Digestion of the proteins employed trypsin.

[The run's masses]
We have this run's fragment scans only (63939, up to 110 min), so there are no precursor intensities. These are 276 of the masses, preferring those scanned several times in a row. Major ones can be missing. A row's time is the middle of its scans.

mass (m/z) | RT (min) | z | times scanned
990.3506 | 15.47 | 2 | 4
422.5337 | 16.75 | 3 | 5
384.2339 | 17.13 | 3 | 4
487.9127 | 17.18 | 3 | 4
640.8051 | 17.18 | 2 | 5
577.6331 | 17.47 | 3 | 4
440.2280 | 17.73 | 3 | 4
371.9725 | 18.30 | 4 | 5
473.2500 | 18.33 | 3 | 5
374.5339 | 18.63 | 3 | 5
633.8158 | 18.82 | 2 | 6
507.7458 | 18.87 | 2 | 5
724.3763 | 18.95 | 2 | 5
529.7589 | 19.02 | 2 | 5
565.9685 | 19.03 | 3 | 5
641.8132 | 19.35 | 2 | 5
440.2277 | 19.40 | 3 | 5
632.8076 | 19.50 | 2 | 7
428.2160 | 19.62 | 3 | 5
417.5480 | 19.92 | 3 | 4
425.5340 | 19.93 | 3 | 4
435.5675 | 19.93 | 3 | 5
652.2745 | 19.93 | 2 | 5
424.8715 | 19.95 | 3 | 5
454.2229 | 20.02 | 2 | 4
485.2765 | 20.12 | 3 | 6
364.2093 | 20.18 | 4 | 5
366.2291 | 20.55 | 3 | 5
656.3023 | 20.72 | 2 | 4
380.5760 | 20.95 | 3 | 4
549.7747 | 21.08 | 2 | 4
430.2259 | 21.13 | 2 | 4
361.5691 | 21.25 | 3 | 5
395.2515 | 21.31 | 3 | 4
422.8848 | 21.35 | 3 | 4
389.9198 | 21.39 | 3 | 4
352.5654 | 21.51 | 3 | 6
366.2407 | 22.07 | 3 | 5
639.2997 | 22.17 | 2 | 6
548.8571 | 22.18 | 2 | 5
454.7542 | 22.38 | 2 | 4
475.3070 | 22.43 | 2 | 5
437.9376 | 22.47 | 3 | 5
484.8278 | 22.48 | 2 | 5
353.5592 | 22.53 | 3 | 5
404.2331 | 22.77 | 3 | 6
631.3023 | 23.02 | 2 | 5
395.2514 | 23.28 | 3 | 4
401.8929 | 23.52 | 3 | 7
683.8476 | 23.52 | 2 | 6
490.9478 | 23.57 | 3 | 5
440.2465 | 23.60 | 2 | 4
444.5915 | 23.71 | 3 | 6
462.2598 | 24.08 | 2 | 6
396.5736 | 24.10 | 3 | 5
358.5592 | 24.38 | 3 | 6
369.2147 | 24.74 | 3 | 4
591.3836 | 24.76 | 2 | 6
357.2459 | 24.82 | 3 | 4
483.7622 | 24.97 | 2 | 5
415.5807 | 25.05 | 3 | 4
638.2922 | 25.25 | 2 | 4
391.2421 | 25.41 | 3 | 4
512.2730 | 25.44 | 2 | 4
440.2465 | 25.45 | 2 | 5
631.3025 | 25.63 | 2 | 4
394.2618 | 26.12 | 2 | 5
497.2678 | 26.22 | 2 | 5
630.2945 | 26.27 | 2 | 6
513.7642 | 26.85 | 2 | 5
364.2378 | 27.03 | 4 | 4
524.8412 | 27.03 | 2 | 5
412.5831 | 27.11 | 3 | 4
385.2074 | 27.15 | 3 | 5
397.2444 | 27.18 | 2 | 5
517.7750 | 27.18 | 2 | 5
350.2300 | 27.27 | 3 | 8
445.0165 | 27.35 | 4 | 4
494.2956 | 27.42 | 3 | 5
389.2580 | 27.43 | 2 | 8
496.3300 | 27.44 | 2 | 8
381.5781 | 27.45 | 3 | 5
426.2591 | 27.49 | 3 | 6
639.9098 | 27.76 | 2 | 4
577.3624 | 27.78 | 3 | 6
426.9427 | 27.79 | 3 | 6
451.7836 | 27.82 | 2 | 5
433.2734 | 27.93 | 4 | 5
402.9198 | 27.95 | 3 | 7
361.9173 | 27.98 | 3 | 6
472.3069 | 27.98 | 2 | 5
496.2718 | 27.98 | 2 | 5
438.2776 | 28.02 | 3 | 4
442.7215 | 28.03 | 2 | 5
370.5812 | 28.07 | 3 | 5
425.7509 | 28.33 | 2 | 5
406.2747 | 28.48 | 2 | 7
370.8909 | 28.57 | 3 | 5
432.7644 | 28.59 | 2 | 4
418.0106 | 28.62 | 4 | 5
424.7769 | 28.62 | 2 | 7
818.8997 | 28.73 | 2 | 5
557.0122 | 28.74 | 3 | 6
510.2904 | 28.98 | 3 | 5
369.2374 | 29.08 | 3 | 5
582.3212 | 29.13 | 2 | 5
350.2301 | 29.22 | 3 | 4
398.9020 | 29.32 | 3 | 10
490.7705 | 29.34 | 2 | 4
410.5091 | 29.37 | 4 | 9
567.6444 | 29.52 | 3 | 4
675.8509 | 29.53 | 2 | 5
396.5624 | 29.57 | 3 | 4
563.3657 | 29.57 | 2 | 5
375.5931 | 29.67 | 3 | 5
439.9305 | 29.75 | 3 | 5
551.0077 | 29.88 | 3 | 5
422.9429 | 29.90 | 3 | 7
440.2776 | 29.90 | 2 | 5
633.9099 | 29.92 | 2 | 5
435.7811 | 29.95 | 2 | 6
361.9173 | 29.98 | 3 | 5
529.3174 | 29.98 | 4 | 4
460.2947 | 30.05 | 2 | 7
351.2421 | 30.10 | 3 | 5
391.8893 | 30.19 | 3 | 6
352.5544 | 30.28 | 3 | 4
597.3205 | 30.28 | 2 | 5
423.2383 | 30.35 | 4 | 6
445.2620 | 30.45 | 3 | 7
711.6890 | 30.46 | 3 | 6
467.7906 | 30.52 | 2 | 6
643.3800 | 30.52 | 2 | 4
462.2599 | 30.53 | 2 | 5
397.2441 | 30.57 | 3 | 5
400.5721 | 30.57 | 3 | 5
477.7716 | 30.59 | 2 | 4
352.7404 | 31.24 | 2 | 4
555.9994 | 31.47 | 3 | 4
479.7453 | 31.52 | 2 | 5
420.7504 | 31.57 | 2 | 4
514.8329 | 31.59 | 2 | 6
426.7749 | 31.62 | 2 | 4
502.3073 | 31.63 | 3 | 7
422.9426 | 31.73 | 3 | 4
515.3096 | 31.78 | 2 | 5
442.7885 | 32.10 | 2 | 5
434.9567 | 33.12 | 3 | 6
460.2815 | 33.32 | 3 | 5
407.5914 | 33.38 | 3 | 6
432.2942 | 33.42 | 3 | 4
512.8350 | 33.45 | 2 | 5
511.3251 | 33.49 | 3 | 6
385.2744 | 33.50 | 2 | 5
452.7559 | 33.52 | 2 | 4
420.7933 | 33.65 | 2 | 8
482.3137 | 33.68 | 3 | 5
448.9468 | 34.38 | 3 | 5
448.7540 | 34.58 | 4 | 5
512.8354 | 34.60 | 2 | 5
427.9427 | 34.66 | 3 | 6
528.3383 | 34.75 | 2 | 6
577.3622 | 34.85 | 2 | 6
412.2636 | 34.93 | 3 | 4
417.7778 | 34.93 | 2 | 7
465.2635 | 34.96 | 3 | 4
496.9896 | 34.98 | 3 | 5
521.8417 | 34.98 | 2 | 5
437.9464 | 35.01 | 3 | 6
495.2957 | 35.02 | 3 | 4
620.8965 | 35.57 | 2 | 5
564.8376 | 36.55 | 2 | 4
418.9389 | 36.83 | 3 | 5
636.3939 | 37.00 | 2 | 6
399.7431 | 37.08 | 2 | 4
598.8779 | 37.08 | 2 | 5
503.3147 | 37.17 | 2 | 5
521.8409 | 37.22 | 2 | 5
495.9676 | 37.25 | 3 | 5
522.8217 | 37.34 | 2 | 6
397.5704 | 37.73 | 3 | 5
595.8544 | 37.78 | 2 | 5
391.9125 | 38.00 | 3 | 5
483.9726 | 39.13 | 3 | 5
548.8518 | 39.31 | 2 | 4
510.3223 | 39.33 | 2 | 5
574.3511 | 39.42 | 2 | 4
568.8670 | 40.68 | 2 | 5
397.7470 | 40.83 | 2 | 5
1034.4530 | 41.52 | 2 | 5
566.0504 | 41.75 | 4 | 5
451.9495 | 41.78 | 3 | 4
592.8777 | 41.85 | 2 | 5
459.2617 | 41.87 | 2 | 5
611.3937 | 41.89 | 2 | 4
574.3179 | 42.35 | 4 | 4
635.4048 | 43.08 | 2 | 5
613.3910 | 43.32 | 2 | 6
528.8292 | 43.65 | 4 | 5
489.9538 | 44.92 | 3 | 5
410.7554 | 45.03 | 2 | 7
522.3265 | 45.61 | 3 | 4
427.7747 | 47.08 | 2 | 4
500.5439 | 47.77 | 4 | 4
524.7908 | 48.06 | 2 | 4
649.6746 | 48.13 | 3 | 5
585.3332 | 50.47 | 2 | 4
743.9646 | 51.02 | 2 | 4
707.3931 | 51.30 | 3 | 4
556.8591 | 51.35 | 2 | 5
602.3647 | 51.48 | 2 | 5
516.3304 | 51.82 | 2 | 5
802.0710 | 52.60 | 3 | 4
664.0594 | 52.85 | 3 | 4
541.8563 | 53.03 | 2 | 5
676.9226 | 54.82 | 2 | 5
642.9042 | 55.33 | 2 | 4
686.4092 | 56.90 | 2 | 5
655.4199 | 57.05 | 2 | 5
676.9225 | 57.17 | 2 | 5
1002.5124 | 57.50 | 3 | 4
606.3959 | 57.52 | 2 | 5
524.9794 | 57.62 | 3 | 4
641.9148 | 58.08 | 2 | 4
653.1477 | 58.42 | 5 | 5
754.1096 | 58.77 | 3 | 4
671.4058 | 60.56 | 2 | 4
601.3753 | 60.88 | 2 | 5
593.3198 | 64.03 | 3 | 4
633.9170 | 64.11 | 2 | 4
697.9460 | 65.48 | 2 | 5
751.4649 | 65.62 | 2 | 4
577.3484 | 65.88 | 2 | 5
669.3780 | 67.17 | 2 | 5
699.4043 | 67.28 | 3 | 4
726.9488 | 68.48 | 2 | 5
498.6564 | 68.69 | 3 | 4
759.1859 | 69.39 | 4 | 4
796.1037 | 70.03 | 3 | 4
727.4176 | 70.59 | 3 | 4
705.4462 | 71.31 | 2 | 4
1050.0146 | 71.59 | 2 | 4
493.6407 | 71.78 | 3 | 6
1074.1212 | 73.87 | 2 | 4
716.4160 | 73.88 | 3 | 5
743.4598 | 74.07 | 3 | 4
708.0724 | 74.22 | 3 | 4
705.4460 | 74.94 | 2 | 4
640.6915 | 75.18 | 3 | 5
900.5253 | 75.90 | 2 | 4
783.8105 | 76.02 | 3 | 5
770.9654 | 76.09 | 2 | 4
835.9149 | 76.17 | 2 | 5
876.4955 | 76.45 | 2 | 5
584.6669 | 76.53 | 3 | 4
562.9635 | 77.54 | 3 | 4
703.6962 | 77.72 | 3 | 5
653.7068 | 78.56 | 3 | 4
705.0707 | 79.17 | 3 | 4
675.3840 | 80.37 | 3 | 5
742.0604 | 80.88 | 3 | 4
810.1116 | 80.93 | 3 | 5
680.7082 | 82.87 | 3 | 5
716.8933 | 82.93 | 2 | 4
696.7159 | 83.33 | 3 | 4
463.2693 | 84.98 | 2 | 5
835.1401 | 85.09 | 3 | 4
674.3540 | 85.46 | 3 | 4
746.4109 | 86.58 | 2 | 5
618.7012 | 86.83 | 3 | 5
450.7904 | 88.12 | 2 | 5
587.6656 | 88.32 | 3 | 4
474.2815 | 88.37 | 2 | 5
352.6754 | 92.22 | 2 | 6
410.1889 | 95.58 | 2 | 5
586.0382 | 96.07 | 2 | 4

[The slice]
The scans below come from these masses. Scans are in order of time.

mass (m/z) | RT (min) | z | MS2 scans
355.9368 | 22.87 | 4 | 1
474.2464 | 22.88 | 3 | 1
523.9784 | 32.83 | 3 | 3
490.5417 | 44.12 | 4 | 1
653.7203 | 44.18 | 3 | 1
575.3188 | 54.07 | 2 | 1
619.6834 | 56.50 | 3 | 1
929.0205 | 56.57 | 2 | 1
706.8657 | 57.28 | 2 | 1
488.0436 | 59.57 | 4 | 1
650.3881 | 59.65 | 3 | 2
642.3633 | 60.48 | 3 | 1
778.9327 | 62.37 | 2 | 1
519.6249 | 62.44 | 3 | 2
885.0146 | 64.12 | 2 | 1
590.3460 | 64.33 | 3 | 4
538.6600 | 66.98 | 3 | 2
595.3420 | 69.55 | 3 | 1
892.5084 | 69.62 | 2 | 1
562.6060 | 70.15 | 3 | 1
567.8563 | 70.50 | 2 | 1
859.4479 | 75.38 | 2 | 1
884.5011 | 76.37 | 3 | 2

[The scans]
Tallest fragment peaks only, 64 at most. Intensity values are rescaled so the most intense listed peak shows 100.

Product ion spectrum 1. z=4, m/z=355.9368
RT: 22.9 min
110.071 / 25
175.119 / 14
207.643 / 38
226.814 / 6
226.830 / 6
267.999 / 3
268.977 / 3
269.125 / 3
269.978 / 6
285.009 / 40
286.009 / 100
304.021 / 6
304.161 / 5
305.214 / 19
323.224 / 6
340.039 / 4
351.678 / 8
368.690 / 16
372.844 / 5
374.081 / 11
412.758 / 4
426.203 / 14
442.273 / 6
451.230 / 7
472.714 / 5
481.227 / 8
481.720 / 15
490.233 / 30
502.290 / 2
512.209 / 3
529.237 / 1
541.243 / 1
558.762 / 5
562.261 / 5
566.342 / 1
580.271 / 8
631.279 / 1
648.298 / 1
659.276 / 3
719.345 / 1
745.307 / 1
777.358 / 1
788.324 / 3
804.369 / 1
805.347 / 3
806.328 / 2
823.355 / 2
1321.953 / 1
Marked peaks: 175.119 (y1) | 304.161 (y2) | 451.230 (y3) | 580.271 (y4) | 368.690 (y5²⁺) | 426.203 (y6²⁺) | 490.233 (y7²⁺) | 442.273 (b1) | 562.261 (y4-H2O) | 719.345 (y5-NH3) | 481.227 (y7-H2O²⁺) | 481.720 (y7-NH3²⁺) | 351.678 (prec-NH3⁴⁺) | 529.237 (QDRE internal) | 110.071 (immonium H) | 305.214 (cleaved tag)
Peptide call: (tmtpro)-HQDREFER
Posterior probability: 0.99

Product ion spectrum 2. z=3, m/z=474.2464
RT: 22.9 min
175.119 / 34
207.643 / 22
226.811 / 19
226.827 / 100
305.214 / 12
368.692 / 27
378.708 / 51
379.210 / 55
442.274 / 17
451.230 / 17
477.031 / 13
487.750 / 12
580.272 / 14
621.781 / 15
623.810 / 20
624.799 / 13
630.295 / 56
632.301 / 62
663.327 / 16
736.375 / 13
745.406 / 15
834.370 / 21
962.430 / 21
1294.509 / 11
The same neutral mass as scan 1, at another charge and at about the same time. Shared peaks include that scan's b1, y1, y3, y4 and y5²⁺.
Marked peaks: 175.119 (y1) | 451.230 (y3) | 580.272 (y4) | 736.375 (y5) | 368.692 (y5²⁺) | 442.274 (b1) | 623.810 (b7²⁺) | 834.370 (y6-NH3) | 962.430 (y7-NH3) | 305.214 (cleaved tag)
Peptide call: (tmtpro)-HQDREFER
Posterior probability: 0.99

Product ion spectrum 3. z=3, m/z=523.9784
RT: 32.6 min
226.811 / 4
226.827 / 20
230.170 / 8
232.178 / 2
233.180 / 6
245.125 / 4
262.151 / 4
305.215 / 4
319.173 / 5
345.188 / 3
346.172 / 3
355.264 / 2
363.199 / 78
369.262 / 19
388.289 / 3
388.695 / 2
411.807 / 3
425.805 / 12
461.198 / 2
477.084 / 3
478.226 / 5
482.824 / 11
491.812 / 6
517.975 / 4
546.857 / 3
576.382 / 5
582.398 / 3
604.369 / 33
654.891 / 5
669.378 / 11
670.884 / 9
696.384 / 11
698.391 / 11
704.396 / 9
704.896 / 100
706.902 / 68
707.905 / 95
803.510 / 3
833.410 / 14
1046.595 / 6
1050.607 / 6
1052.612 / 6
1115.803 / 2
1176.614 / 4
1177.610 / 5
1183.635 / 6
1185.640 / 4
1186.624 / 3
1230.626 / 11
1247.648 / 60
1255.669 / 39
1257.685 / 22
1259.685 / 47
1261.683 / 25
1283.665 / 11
Marked peaks: 262.151 (y2) | 363.199 (y3) | 478.226 (y4) | 833.410 (y7) | 369.262 (b1²⁺) | 425.805 (b2²⁺) | 482.824 (b3²⁺) | 546.857 (b4²⁺) | 604.369 (b5²⁺) | 654.891 (b6²⁺) | 245.125 (y2-NH3) | 345.188 (y3-H2O) | 346.172 (y3-NH3) | 461.198 (y4-NH3) | 517.975 (prec-H2O³⁺) | 305.215 (cleaved tag)
Peptide call: (tmtpro)-K(tmtpro)INQDTSR
Posterior probability: 0.99

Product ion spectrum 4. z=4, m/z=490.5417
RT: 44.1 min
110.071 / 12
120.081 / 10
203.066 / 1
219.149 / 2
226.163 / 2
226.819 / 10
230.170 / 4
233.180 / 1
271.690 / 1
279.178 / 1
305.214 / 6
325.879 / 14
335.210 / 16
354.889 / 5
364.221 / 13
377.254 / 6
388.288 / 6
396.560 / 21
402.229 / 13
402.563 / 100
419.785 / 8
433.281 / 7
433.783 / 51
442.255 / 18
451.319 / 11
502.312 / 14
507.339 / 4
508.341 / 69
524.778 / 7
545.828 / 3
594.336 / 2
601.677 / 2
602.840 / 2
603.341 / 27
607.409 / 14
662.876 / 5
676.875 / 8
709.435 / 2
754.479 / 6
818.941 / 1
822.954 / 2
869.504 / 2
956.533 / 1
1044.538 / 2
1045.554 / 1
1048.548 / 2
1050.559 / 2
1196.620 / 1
Marked peaks: 451.319 (y1) | 226.163 (y1²⁺) | 508.341 (y2) | 607.409 (y3) | 754.479 (y4) | 869.504 (y5) | 956.533 (y6) | 433.783 (b2²⁺) | 502.312 (b3²⁺) | 335.210 (b3³⁺) | 545.828 (b4²⁺) | 364.221 (b4³⁺) | 603.341 (b5²⁺) | 402.563 (b5³⁺) | 676.875 (b6²⁺) | 594.336 (b5-H2O²⁺) | 203.066 (SD internal) | 110.071 (immonium H) | 120.081 (immonium F) | 305.214 (cleaved tag)
Peptide call: (tmtpro)-EK(tmtpro)HSDFVGK(tmtpro)
Posterior probability: 0.99

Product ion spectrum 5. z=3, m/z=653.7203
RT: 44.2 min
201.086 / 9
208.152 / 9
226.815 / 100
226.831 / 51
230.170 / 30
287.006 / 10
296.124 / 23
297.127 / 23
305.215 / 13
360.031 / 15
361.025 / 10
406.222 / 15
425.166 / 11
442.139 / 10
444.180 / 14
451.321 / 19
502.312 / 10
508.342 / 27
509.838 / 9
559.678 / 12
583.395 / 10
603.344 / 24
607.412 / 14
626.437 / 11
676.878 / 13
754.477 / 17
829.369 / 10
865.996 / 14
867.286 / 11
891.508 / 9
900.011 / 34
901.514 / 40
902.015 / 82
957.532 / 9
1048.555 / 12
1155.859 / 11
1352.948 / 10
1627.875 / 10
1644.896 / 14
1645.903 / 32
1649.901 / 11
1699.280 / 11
The same neutral mass as scan 4, at another charge and at about the same time. The peaks in common include that scan's b3²⁺, b5²⁺, b6²⁺, y1, y2, y3 and y4.
Marked peaks: 451.321 (y1) | 508.342 (y2) | 607.412 (y3) | 754.477 (y4) | 502.312 (b3²⁺) | 603.344 (b5²⁺) | 676.878 (b6²⁺) | 305.215 (cleaved tag)
Peptide call: (tmtpro)-EK(tmtpro)HSDFVGK(tmtpro)
Posterior probability: 0.90

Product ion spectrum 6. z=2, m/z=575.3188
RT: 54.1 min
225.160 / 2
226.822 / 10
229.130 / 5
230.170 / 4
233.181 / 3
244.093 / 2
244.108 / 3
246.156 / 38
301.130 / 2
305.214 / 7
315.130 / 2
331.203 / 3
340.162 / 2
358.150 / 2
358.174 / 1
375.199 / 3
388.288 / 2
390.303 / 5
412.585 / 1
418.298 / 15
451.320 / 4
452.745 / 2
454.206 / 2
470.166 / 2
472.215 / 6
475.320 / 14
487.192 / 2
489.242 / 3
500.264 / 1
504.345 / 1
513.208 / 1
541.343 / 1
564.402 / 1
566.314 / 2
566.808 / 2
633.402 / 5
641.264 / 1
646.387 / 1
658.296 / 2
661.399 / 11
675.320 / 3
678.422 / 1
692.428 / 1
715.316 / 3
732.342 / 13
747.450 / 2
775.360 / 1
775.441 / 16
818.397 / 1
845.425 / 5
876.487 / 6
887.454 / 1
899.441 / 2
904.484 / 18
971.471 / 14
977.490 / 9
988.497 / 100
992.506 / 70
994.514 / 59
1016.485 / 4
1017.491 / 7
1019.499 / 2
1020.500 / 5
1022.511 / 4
Marked peaks: 246.156 (y2) | 375.199 (y3) | 489.242 (y4) | 675.320 (y5) | 732.342 (y6) | 418.298 (b1) | 475.320 (b2) | 661.399 (b3) | 775.441 (b4) | 904.484 (b5) | 229.130 (y2-NH3) | 358.174 (y3-NH3) | 472.215 (y4-NH3) | 658.296 (y5-NH3) | 715.316 (y6-NH3) | 887.454 (b5-NH3) | 390.303 (a1) | 633.402 (a3) | 747.450 (a4) | 876.487 (a5) | 566.314 (prec-H2O²⁺) | 566.808 (prec-NH3²⁺) | 315.130 (NEA internal) | 358.150 (GWN internal) | 487.192 (GWNE internal) | 305.214 (cleaved tag)
Peptide call: (tmtpro)-LGWNEAR
Posterior probability: 0.99

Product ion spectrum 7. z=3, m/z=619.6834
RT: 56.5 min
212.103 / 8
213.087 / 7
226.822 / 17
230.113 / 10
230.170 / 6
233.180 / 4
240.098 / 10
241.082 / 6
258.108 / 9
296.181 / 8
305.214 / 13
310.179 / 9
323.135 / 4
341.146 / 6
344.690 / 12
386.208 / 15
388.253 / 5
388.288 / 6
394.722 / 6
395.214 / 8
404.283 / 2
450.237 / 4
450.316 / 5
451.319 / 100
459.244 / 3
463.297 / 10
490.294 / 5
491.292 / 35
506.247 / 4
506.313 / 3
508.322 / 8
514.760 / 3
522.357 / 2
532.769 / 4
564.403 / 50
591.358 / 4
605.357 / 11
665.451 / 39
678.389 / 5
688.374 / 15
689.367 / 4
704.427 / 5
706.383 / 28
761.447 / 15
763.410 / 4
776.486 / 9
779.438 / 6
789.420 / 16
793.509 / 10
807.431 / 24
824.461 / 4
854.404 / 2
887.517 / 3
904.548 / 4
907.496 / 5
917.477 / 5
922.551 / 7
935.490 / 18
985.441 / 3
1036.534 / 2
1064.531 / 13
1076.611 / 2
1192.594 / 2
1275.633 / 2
Marked peaks: 451.319 (y1) | 564.403 (y2) | 665.451 (y3) | 793.509 (y4) | 922.551 (y5) | 491.292 (b1) | 706.383 (b3) | 807.431 (b4) | 935.490 (b5) | 1064.531 (b6) | 1192.594 (b7) | 776.486 (y4-NH3) | 388.253 (y4-H2O²⁺) | 904.548 (y5-H2O) | 688.374 (b3-H2O) | 789.420 (b4-H2O) | 917.477 (b5-H2O) | 1275.633 (b8-H2O) | 463.297 (a1) | 591.358 (a2) | 678.389 (a3) | 779.438 (a4) | 907.496 (a5) | 1036.534 (a6) | 212.103 (TQ-H2O internal) | 230.113 (TQ internal) | 240.098 (QE-H2O internal) | 258.108 (QE internal) | 305.214 (cleaved tag)
Peptide call: (tmtpro)-WQSTQEQTLK(tmtpro)
Posterior probability: 0.99

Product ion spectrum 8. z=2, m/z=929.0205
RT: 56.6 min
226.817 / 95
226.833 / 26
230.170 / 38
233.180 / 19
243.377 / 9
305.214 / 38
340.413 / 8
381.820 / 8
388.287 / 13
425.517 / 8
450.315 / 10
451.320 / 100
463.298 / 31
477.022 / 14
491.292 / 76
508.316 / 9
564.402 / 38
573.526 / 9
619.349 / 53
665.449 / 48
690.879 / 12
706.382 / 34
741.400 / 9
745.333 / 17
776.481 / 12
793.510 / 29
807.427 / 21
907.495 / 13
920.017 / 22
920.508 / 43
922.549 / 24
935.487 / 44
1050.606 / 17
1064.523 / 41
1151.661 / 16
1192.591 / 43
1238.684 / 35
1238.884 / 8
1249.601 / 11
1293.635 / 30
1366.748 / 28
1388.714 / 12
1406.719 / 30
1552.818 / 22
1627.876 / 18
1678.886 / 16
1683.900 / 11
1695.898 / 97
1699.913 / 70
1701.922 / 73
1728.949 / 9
Same neutral mass as scan 7, at another charge and at about the same time. The peaks in common include that scan's b5, b6, b7, y1, y2, y3, y4 and y5.
Marked peaks: 451.320 (y1) | 564.402 (y2) | 665.449 (y3) | 793.510 (y4) | 922.549 (y5) | 1050.606 (y6) | 1151.661 (y7) | 1238.684 (y8) | 1366.748 (y9) | 491.292 (b1) | 619.349 (b2) | 706.382 (b3) | 807.427 (b4) | 935.487 (b5) | 1064.523 (b6) | 1192.591 (b7) | 1293.635 (b8) | 1406.719 (b9) | 776.481 (y4-NH3) | 1388.714 (b9-H2O) | 463.298 (a1) | 907.495 (a5) | 920.017 (prec-H2O²⁺) | 920.508 (prec-NH3²⁺) | 305.214 (cleaved tag)
Peptide call: (tmtpro)-WQSTQEQTLK(tmtpro)
Posterior probability: 0.99

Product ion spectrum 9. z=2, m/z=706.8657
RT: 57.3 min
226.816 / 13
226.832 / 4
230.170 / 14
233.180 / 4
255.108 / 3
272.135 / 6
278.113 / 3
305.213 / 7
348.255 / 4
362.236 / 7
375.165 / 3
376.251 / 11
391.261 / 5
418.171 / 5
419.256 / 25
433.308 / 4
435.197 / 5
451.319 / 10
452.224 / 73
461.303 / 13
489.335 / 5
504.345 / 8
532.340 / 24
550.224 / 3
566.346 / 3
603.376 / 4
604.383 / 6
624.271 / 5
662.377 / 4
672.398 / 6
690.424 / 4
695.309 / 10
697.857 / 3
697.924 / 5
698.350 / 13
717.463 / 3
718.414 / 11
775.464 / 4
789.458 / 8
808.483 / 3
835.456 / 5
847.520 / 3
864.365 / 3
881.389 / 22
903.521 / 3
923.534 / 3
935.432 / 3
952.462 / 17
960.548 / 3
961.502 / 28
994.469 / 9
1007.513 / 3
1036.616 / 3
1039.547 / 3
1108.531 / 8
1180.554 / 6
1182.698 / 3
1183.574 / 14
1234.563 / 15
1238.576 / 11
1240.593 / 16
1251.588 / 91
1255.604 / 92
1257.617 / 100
Marked peaks: 452.224 (y3) | 624.271 (y5) | 695.309 (y6) | 881.389 (y7) | 994.469 (y8) | 419.256 (b1) | 532.340 (b2) | 718.414 (b3) | 789.458 (b4) | 961.502 (b6) | 272.135 (y2-NH3) | 435.197 (y3-NH3) | 550.224 (y4-NH3) | 864.365 (y7-NH3) | 391.261 (a1) | 504.345 (a2) | 690.424 (a3) | 697.857 (prec-H2O²⁺) | 698.350 (prec-NH3²⁺) | 305.213 (cleaved tag)
Peptide call: (tmtpro)-NIWAGDYNR
Posterior probability: 0.99

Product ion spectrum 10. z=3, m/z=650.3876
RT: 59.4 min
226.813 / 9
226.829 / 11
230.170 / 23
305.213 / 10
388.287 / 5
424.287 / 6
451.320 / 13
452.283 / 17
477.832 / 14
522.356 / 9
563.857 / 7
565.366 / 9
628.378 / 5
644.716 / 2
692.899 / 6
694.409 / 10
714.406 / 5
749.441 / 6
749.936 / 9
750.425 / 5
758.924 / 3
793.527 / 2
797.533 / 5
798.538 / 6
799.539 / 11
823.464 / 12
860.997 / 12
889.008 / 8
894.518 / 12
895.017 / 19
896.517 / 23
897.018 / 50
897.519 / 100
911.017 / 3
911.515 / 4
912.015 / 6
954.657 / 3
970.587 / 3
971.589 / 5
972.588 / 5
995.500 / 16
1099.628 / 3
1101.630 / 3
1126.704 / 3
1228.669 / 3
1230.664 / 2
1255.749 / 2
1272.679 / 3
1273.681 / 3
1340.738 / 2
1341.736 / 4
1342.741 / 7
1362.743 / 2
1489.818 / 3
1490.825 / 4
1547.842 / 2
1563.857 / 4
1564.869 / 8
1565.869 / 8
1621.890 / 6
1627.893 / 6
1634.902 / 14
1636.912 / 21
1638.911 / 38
Marked peaks: 451.320 (y1) | 522.356 (y2) | 954.657 (y3) | 477.832 (y3²⁺) | 1126.704 (y5) | 563.857 (y5²⁺) | 1255.749 (y6) | 628.378 (y6²⁺) | 692.899 (y7²⁺) | 749.441 (y8²⁺) | 452.283 (b1) | 565.366 (b2) | 694.409 (b3) | 995.500 (b6) | 714.406 (b7²⁺) | 424.287 (a1) | 644.716 (prec-NH3³⁺) | 305.213 (cleaved tag) | 749.936 (y8²⁺ M+1)
Peptide call: (tmtpro)-FLEEGDK(tmtpro)AK(tmtpro)
Posterior probability: 0.99

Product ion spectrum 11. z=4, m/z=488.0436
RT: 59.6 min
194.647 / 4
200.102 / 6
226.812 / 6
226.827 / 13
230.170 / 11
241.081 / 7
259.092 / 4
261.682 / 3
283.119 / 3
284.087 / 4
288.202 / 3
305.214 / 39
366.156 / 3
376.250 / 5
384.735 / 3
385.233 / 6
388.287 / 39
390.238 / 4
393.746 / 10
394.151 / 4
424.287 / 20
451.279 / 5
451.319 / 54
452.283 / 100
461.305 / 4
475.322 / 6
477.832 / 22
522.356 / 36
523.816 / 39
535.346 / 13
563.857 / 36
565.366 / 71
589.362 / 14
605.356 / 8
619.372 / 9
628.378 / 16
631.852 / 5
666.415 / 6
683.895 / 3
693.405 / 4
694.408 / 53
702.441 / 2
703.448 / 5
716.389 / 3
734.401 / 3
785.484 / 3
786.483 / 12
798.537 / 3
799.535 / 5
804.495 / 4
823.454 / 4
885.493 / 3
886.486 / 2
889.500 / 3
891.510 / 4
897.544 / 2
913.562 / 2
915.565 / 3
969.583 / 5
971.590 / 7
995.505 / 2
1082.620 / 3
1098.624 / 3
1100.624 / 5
Same neutral mass as scan 10, in a different charge state and at about the same time. Recurring here: that scan's b2, b3, b6, y1, y2, y3²⁺, y5²⁺ and y6²⁺.
Marked peaks: 451.319 (y1) | 522.356 (y2) | 261.682 (y2²⁺) | 477.832 (y3²⁺) | 535.346 (y4²⁺) | 563.857 (y5²⁺) | 628.378 (y6²⁺) | 452.283 (b1) | 565.366 (b2) | 694.408 (b3) | 823.454 (b4) | 995.505 (b6) | 619.372 (y6-H2O²⁺) | 683.895 (y7-H2O²⁺) | 424.287 (a1) | 666.415 (a3) | 241.081 (EE-H2O internal) | 259.092 (EE internal) | 605.356 (GDK(tmtpro) internal) | 734.401 (EGDK(tmtpro) internal) | 305.214 (cleaved tag)
Peptide call: (tmtpro)-FLEEGDK(tmtpro)AK(tmtpro)
Posterior probability: 0.99

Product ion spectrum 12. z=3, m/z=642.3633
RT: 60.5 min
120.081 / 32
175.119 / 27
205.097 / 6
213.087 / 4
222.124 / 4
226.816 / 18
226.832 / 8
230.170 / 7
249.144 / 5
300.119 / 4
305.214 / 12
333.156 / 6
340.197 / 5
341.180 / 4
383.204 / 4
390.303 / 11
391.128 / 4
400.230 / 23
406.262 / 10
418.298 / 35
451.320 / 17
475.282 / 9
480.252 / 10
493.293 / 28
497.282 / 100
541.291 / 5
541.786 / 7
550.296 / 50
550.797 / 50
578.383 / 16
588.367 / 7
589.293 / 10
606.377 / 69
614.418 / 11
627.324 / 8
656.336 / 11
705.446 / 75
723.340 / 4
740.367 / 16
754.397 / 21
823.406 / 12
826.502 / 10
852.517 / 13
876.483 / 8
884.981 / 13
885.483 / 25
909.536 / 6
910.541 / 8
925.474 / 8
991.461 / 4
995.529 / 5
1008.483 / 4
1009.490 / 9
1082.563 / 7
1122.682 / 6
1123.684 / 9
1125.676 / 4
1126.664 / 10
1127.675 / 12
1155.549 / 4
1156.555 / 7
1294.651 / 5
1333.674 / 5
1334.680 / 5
Marked peaks: 175.119 (y1) | 589.293 (y5) | 550.296 (y10²⁺) | 656.336 (y12²⁺) | 754.397 (y14²⁺) | 418.298 (b1) | 614.418 (b3) | 826.502 (b5) | 995.529 (y9-NH3) | 1082.563 (y10-NH3) | 541.291 (y10-H2O²⁺) | 541.786 (y10-NH3²⁺) | 390.303 (a1) | 300.119 (PDS internal) | 305.214 (cleaved tag) | 550.797 (y10²⁺ M+1)
Peptide call: (tmtpro)-LPVPDSPGLRPTTDR
Posterior probability: 0.90
Another precursor seems to contribute: (tmtpro)-TSLVFGQM(ox)NEPPGAR/3 at m/z 642.00, with 400.230 (y4) | 493.293 (b2) | 497.282 (y5) | 606.377 (b3) | 705.446 (b4) | 740.367 (y7) | 852.517 (b5) | 909.536 (b6)

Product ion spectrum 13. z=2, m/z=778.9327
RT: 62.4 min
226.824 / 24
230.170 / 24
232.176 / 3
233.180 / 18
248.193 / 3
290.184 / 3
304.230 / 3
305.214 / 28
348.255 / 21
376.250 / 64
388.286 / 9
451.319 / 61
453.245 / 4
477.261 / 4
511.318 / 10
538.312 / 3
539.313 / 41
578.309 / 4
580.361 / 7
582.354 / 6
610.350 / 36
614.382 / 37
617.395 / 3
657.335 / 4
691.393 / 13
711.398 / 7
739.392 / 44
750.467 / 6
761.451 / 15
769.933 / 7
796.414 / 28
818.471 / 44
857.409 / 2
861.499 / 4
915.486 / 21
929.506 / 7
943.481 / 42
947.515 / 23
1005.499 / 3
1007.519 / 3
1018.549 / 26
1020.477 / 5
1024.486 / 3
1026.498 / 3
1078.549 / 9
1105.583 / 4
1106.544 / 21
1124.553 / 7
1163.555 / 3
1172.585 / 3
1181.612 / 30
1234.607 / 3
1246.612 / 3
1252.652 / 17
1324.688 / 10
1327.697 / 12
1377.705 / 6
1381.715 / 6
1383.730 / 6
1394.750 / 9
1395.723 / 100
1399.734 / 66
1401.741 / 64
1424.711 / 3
Marked peaks: 451.319 (y1) | 614.382 (y2) | 761.451 (y3) | 818.471 (y4) | 947.515 (y5) | 1018.549 (y6) | 1181.612 (y7) | 376.250 (b1) | 539.313 (b2) | 610.350 (b3) | 739.392 (b4) | 796.414 (b5) | 943.481 (b6) | 1106.544 (b7) | 929.506 (y5-H2O) | 348.255 (a1) | 511.318 (a2) | 582.354 (a3) | 711.398 (a4) | 915.486 (a6) | 1078.549 (a7) | 769.933 (prec-H2O²⁺) | 305.214 (cleaved tag)
Peptide call: (tmtpro)-AYAEGFYK(tmtpro)
Posterior probability: 0.99

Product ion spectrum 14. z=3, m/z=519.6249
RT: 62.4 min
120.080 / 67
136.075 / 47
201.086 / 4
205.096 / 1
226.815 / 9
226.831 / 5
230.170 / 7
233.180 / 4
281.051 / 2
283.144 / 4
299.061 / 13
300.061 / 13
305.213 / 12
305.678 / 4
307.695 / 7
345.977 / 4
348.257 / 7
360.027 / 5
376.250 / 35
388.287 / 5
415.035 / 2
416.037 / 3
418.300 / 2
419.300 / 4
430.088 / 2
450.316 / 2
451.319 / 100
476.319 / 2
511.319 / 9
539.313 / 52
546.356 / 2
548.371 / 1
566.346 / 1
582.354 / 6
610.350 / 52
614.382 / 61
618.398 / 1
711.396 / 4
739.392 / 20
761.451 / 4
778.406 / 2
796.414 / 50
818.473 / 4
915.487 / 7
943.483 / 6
Same neutral mass as scan 13, at another charge and at about the same time. Shared peaks include scan 13's b3, b4, b5, b6, y1, y2, y3 and y4.
Marked peaks: 451.319 (y1) | 614.382 (y2) | 307.695 (y2²⁺) | 761.451 (y3) | 818.473 (y4) | 376.250 (b1) | 539.313 (b2) | 610.350 (b3) | 739.392 (b4) | 796.414 (b5) | 943.483 (b6) | 778.406 (b5-H2O) | 348.257 (a1) | 511.319 (a2) | 582.354 (a3) | 711.396 (a4) | 915.487 (a6) | 201.086 (AE internal) | 205.096 (GF internal) | 120.080 (immonium F) | 136.075 (immonium Y) | 305.213 (cleaved tag)
Peptide call: (tmtpro)-AYAEGFYK(tmtpro)
Posterior probability: 0.99

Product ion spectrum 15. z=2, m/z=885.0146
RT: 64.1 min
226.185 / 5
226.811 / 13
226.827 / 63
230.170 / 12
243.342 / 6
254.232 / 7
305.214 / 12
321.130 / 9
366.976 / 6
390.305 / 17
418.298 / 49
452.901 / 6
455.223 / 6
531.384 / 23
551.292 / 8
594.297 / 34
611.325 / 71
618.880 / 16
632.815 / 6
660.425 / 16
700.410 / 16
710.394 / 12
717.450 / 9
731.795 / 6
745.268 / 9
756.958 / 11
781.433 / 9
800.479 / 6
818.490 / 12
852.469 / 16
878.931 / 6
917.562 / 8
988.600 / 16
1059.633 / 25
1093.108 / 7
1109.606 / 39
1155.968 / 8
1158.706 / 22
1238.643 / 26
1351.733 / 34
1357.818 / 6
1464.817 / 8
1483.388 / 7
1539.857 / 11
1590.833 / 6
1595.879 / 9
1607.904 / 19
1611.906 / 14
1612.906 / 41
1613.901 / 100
Marked peaks: 611.325 (y6) | 710.394 (y7) | 781.433 (y8) | 852.469 (y9) | 1109.606 (y12) | 1238.643 (y13) | 1351.733 (y14) | 418.298 (b1) | 531.384 (b2) | 660.425 (b3) | 717.450 (b4) | 818.490 (b5) | 917.562 (b6) | 988.600 (b7) | 1059.633 (b8) | 1158.706 (b9) | 594.297 (y6-NH3) | 800.479 (b5-H2O) | 390.305 (a1) | 305.214 (cleaved tag)
Peptide call: (tmtpro)-LIEGTVAAVPPQGGR
Posterior probability: 0.99

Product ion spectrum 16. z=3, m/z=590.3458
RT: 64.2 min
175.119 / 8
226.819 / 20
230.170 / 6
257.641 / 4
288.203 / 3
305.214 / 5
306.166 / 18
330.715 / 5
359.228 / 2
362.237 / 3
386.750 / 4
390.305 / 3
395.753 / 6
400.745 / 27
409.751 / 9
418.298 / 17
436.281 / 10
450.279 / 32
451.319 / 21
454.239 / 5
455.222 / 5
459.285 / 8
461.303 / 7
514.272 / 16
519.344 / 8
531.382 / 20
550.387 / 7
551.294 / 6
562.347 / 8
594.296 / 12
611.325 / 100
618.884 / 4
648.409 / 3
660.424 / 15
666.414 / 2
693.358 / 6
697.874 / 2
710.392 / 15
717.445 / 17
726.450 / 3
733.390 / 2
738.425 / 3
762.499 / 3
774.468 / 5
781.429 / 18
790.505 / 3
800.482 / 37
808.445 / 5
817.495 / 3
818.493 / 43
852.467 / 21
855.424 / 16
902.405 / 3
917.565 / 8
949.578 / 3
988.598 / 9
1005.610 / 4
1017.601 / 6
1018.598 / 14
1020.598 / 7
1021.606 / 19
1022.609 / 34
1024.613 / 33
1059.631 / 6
The same neutral mass as scan 15, at another charge and at about the same time. The peaks in common include that scan's b5, b6, b7, b8, y6, y7, y8 and y9.
Marked peaks: 175.119 (y1) | 514.272 (y5) | 257.641 (y5²⁺) | 611.325 (y6) | 306.166 (y6²⁺) | 710.392 (y7) | 781.429 (y8) | 852.467 (y9) | 418.298 (b1) | 531.382 (b2) | 660.424 (b3) | 717.445 (b4) | 818.493 (b5) | 917.565 (b6) | 988.598 (b7) | 1059.631 (b8) | 594.296 (y6-NH3) | 800.482 (b5-H2O) | 390.305 (a1) | 305.214 (cleaved tag)
Peptide call: (tmtpro)-LIEGTVAAVPPQGGR
Posterior probability: 0.99

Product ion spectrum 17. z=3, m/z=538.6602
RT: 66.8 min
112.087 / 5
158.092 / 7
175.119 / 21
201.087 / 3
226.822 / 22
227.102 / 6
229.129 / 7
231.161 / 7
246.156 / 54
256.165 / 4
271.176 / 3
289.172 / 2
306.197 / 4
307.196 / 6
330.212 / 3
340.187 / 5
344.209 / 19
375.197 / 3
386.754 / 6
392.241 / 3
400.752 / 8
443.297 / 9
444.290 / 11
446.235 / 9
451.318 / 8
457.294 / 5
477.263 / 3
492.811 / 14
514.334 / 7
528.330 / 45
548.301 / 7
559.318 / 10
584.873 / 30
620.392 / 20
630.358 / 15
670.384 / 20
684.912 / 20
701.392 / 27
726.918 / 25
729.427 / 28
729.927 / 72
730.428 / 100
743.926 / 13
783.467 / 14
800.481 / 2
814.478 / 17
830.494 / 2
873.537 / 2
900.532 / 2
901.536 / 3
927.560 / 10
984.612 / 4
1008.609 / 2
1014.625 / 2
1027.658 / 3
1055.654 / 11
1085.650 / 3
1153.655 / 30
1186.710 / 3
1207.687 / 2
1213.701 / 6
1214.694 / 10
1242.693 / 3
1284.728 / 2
Marked peaks: 175.119 (y1) | 246.156 (y2) | 375.197 (y3) | 446.235 (y4) | 559.318 (y5) | 630.358 (y6) | 701.392 (y7) | 814.478 (y8) | 927.560 (y9) | 1153.655 (y11) | 231.161 (b1²⁺) | 344.209 (b3²⁺) | 400.752 (b4²⁺) | 457.294 (b5²⁺) | 984.612 (b6) | 492.811 (b6²⁺) | 1055.654 (b7) | 528.330 (b7²⁺) | 584.873 (b8²⁺) | 620.392 (b9²⁺) | 684.912 (b10²⁺) | 158.092 (y1-NH3) | 229.129 (y2-NH3) | 271.176 (b2-NH3²⁺) | 670.384 (b3-NH3) | 783.467 (b4-NH3) | 392.241 (b4-NH3²⁺) | 1027.658 (a7) | 201.087 (AE internal) | 227.102 (PE internal) | 256.165 (IAA internal) | 340.187 (PEI internal) | 112.087 (immonium R-NH3)
Peptide call: (tmtpro)-RPEIIAAIAEAR
Posterior probability: 0.99

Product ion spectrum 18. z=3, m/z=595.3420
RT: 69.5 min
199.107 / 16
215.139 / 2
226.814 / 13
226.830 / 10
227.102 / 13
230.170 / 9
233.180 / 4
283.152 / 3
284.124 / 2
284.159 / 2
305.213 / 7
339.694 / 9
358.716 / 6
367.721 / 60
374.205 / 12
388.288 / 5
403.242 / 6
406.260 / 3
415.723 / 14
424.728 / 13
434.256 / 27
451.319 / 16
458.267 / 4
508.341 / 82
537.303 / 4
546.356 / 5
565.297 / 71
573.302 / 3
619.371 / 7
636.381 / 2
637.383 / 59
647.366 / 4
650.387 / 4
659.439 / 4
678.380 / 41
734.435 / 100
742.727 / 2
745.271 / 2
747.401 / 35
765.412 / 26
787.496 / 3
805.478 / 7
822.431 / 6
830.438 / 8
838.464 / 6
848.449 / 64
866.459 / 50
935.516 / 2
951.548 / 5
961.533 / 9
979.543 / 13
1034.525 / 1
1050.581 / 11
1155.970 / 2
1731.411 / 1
Marked peaks: 451.319 (y1) | 508.341 (y2) | 637.383 (y3) | 734.435 (y4) | 367.721 (y4²⁺) | 805.478 (y5) | 403.242 (y5²⁺) | 434.256 (b1) | 565.297 (b2) | 678.380 (b3) | 765.412 (b4) | 866.459 (b5) | 979.543 (b6) | 1050.581 (b7) | 619.371 (y3-H2O) | 358.716 (y4-H2O²⁺) | 747.401 (b4-H2O) | 848.449 (b5-H2O) | 961.533 (b6-H2O) | 406.260 (a1) | 537.303 (a2) | 650.387 (a3) | 838.464 (a5) | 951.548 (a6) | 199.107 (PE-CO internal) | 215.139 (TL internal) | 227.102 (PE internal) | 284.124 (PEG internal) | 305.213 (cleaved tag)
Peptide call: (tmtpro)-EMLSTLAPEGK(tmtpro)
Posterior probability: 0.99

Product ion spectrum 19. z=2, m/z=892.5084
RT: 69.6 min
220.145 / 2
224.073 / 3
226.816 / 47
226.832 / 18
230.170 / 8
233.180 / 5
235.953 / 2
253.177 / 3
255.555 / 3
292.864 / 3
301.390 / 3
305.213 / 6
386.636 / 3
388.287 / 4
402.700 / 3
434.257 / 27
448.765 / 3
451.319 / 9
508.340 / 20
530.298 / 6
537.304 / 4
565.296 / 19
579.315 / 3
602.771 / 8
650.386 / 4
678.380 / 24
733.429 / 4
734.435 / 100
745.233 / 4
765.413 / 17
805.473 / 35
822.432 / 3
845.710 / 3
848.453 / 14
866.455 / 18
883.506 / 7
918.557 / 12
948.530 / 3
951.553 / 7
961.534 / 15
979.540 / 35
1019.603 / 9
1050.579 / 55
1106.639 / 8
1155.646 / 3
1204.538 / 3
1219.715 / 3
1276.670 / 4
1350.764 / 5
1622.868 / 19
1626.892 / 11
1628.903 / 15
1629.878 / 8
Same neutral mass as scan 18, at another charge and at about the same time. Recurring here: that scan's b4, b5, b6, b7, y1, y2, y4 and y5.
Marked peaks: 451.319 (y1) | 508.340 (y2) | 734.435 (y4) | 805.473 (y5) | 918.557 (y6) | 1019.603 (y7) | 1106.639 (y8) | 1219.715 (y9) | 1350.764 (y10) | 434.257 (b1) | 565.296 (b2) | 678.380 (b3) | 765.413 (b4) | 866.455 (b5) | 979.540 (b6) | 1050.579 (b7) | 1276.670 (b9) | 848.453 (b5-H2O) | 961.534 (b6-H2O) | 537.304 (a2) | 650.386 (a3) | 951.553 (a6) | 883.506 (prec-H2O²⁺) | 305.213 (cleaved tag)
Peptide call: (tmtpro)-EMLSTLAPEGK(tmtpro)
Posterior probability: 0.99

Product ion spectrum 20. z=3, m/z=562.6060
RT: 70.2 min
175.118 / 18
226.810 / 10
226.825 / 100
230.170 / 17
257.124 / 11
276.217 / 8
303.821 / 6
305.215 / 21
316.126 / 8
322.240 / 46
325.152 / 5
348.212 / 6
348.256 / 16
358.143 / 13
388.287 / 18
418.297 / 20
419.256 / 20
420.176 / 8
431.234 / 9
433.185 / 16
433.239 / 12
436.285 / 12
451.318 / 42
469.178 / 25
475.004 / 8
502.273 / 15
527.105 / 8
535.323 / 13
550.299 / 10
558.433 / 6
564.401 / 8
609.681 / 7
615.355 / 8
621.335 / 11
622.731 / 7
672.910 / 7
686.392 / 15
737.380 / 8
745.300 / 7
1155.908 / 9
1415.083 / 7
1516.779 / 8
Marked peaks: nothing assigned
Peptide call: unknown

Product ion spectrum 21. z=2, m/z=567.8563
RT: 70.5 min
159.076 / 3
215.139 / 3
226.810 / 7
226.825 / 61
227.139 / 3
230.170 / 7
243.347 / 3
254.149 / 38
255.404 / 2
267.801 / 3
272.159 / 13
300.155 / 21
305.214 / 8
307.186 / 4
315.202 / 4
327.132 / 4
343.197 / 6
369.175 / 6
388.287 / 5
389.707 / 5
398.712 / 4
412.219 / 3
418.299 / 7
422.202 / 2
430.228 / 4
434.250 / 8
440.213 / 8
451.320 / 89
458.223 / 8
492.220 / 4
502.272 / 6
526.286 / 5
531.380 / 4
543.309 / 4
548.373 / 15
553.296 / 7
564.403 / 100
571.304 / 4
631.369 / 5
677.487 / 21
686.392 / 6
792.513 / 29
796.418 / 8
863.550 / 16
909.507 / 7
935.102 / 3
Marked peaks: 451.320 (y1) | 564.403 (y2) | 677.487 (y3) | 792.513 (y4) | 863.550 (y5) | 159.076 (b2) | 272.159 (b3) | 343.197 (b4) | 458.223 (b5) | 571.304 (b6) | 254.149 (b3-H2O) | 440.213 (b5-H2O) | 553.296 (b6-H2O) | 315.202 (a4) | 430.228 (a5) | 543.309 (a6) | 215.139 (TL internal) | 300.155 (LAD internal) | 305.214 (cleaved tag)
Peptide call: GTLADILK(tmtpro)
Posterior probability: 0.99

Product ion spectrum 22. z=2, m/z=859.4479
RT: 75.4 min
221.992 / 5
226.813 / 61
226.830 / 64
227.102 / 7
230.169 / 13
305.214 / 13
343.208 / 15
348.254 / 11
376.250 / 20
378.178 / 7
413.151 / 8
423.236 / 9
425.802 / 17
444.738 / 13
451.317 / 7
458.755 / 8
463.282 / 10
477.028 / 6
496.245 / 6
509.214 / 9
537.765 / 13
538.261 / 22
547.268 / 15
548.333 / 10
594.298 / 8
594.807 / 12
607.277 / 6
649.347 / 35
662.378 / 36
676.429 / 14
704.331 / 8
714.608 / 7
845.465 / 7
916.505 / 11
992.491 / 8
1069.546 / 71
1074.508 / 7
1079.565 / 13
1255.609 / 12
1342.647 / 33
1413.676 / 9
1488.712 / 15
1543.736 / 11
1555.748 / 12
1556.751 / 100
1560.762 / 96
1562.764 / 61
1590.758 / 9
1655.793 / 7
Marked peaks: 1069.546 (y9) | 1255.609 (y11) | 1342.647 (y12) | 376.250 (b1) | 463.282 (b2) | 649.347 (b4) | 845.465 (b6) | 916.505 (b7) | 1079.565 (b8) | 378.178 (y3-NH3) | 509.214 (y4-NH3) | 348.254 (a1) | 305.214 (cleaved tag)
Peptide call: (tmtpro)-ASGEPVAYIMGYR
Posterior probability: 0.99

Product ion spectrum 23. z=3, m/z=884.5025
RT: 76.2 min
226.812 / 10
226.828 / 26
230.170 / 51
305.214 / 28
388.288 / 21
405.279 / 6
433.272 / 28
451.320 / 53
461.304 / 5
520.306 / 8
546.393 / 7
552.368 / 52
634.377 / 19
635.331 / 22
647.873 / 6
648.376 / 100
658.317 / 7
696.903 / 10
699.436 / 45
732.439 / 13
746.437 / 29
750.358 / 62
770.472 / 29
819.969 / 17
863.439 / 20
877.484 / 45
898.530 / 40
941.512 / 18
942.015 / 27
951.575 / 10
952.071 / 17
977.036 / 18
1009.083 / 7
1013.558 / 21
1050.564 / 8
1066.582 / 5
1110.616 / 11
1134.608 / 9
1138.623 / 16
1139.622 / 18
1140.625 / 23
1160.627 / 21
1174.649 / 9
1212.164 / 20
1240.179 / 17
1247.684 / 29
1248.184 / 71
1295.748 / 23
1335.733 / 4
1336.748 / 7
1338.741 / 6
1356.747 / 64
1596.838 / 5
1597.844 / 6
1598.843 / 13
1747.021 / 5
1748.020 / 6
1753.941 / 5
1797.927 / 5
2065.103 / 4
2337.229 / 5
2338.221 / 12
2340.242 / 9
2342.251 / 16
Marked peaks: 451.320 (y1) | 552.368 (y2) | 699.436 (y3) | 770.472 (y4) | 898.530 (y5) | 1013.558 (y6) | 1160.627 (y7) | 1356.747 (y9) | 951.575 (y11²⁺) | 1009.083 (y12²⁺) | 433.272 (b1) | 520.306 (b2) | 635.331 (b3) | 750.358 (b4) | 863.439 (b5) | 1295.748 (b6) | 648.376 (b6²⁺) | 696.903 (b7²⁺) | 746.437 (b8²⁺) | 819.969 (b9²⁺) | 877.484 (b10²⁺) | 941.512 (b11²⁺) | 977.036 (b12²⁺) | 1050.564 (b13²⁺) | 1338.741 (y9-H2O) | 405.279 (a1) | 546.393 (LK(tmtpro) internal) | 658.317 (PVFDQA internal) | 305.214 (cleaved tag) | 942.015 (b11²⁺ M+1) | 952.071 (y11²⁺ M+1)
Peptide call: (tmtpro)-QSDDLK(tmtpro)PVFDQAFTK(tmtpro)
Posterior probability: 0.99

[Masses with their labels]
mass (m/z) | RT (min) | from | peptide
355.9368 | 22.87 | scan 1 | (tmtpro)-HQDREFER
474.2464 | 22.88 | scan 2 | (tmtpro)-HQDREFER
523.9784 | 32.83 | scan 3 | (tmtpro)-K(tmtpro)INQDTSR
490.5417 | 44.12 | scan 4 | (tmtpro)-EK(tmtpro)HSDFVGK(tmtpro)
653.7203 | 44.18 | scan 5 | (tmtpro)-EK(tmtpro)HSDFVGK(tmtpro)
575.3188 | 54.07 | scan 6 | (tmtpro)-LGWNEAR
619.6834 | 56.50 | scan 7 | (tmtpro)-WQSTQEQTLK(tmtpro)
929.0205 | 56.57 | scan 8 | (tmtpro)-WQSTQEQTLK(tmtpro)
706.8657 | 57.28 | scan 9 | (tmtpro)-NIWAGDYNR
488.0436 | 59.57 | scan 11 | (tmtpro)-FLEEGDK(tmtpro)AK(tmtpro)
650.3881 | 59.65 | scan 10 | (tmtpro)-FLEEGDK(tmtpro)AK(tmtpro)
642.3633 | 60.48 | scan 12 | (tmtpro)-LPVPDSPGLRPTTDR
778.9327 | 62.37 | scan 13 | (tmtpro)-AYAEGFYK(tmtpro)
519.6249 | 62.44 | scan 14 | (tmtpro)-AYAEGFYK(tmtpro)
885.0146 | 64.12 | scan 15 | (tmtpro)-LIEGTVAAVPPQGGR
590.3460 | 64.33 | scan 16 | (tmtpro)-LIEGTVAAVPPQGGR
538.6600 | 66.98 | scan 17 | (tmtpro)-RPEIIAAIAEAR
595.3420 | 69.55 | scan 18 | (tmtpro)-EMLSTLAPEGK(tmtpro)
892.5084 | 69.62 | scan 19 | (tmtpro)-EMLSTLAPEGK(tmtpro)
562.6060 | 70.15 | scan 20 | unlabelled
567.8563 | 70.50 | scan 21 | GTLADILK(tmtpro)
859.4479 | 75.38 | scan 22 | (tmtpro)-ASGEPVAYIMGYR
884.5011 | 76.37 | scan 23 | (tmtpro)-QSDDLK(tmtpro)PVFDQAFTK(tmtpro)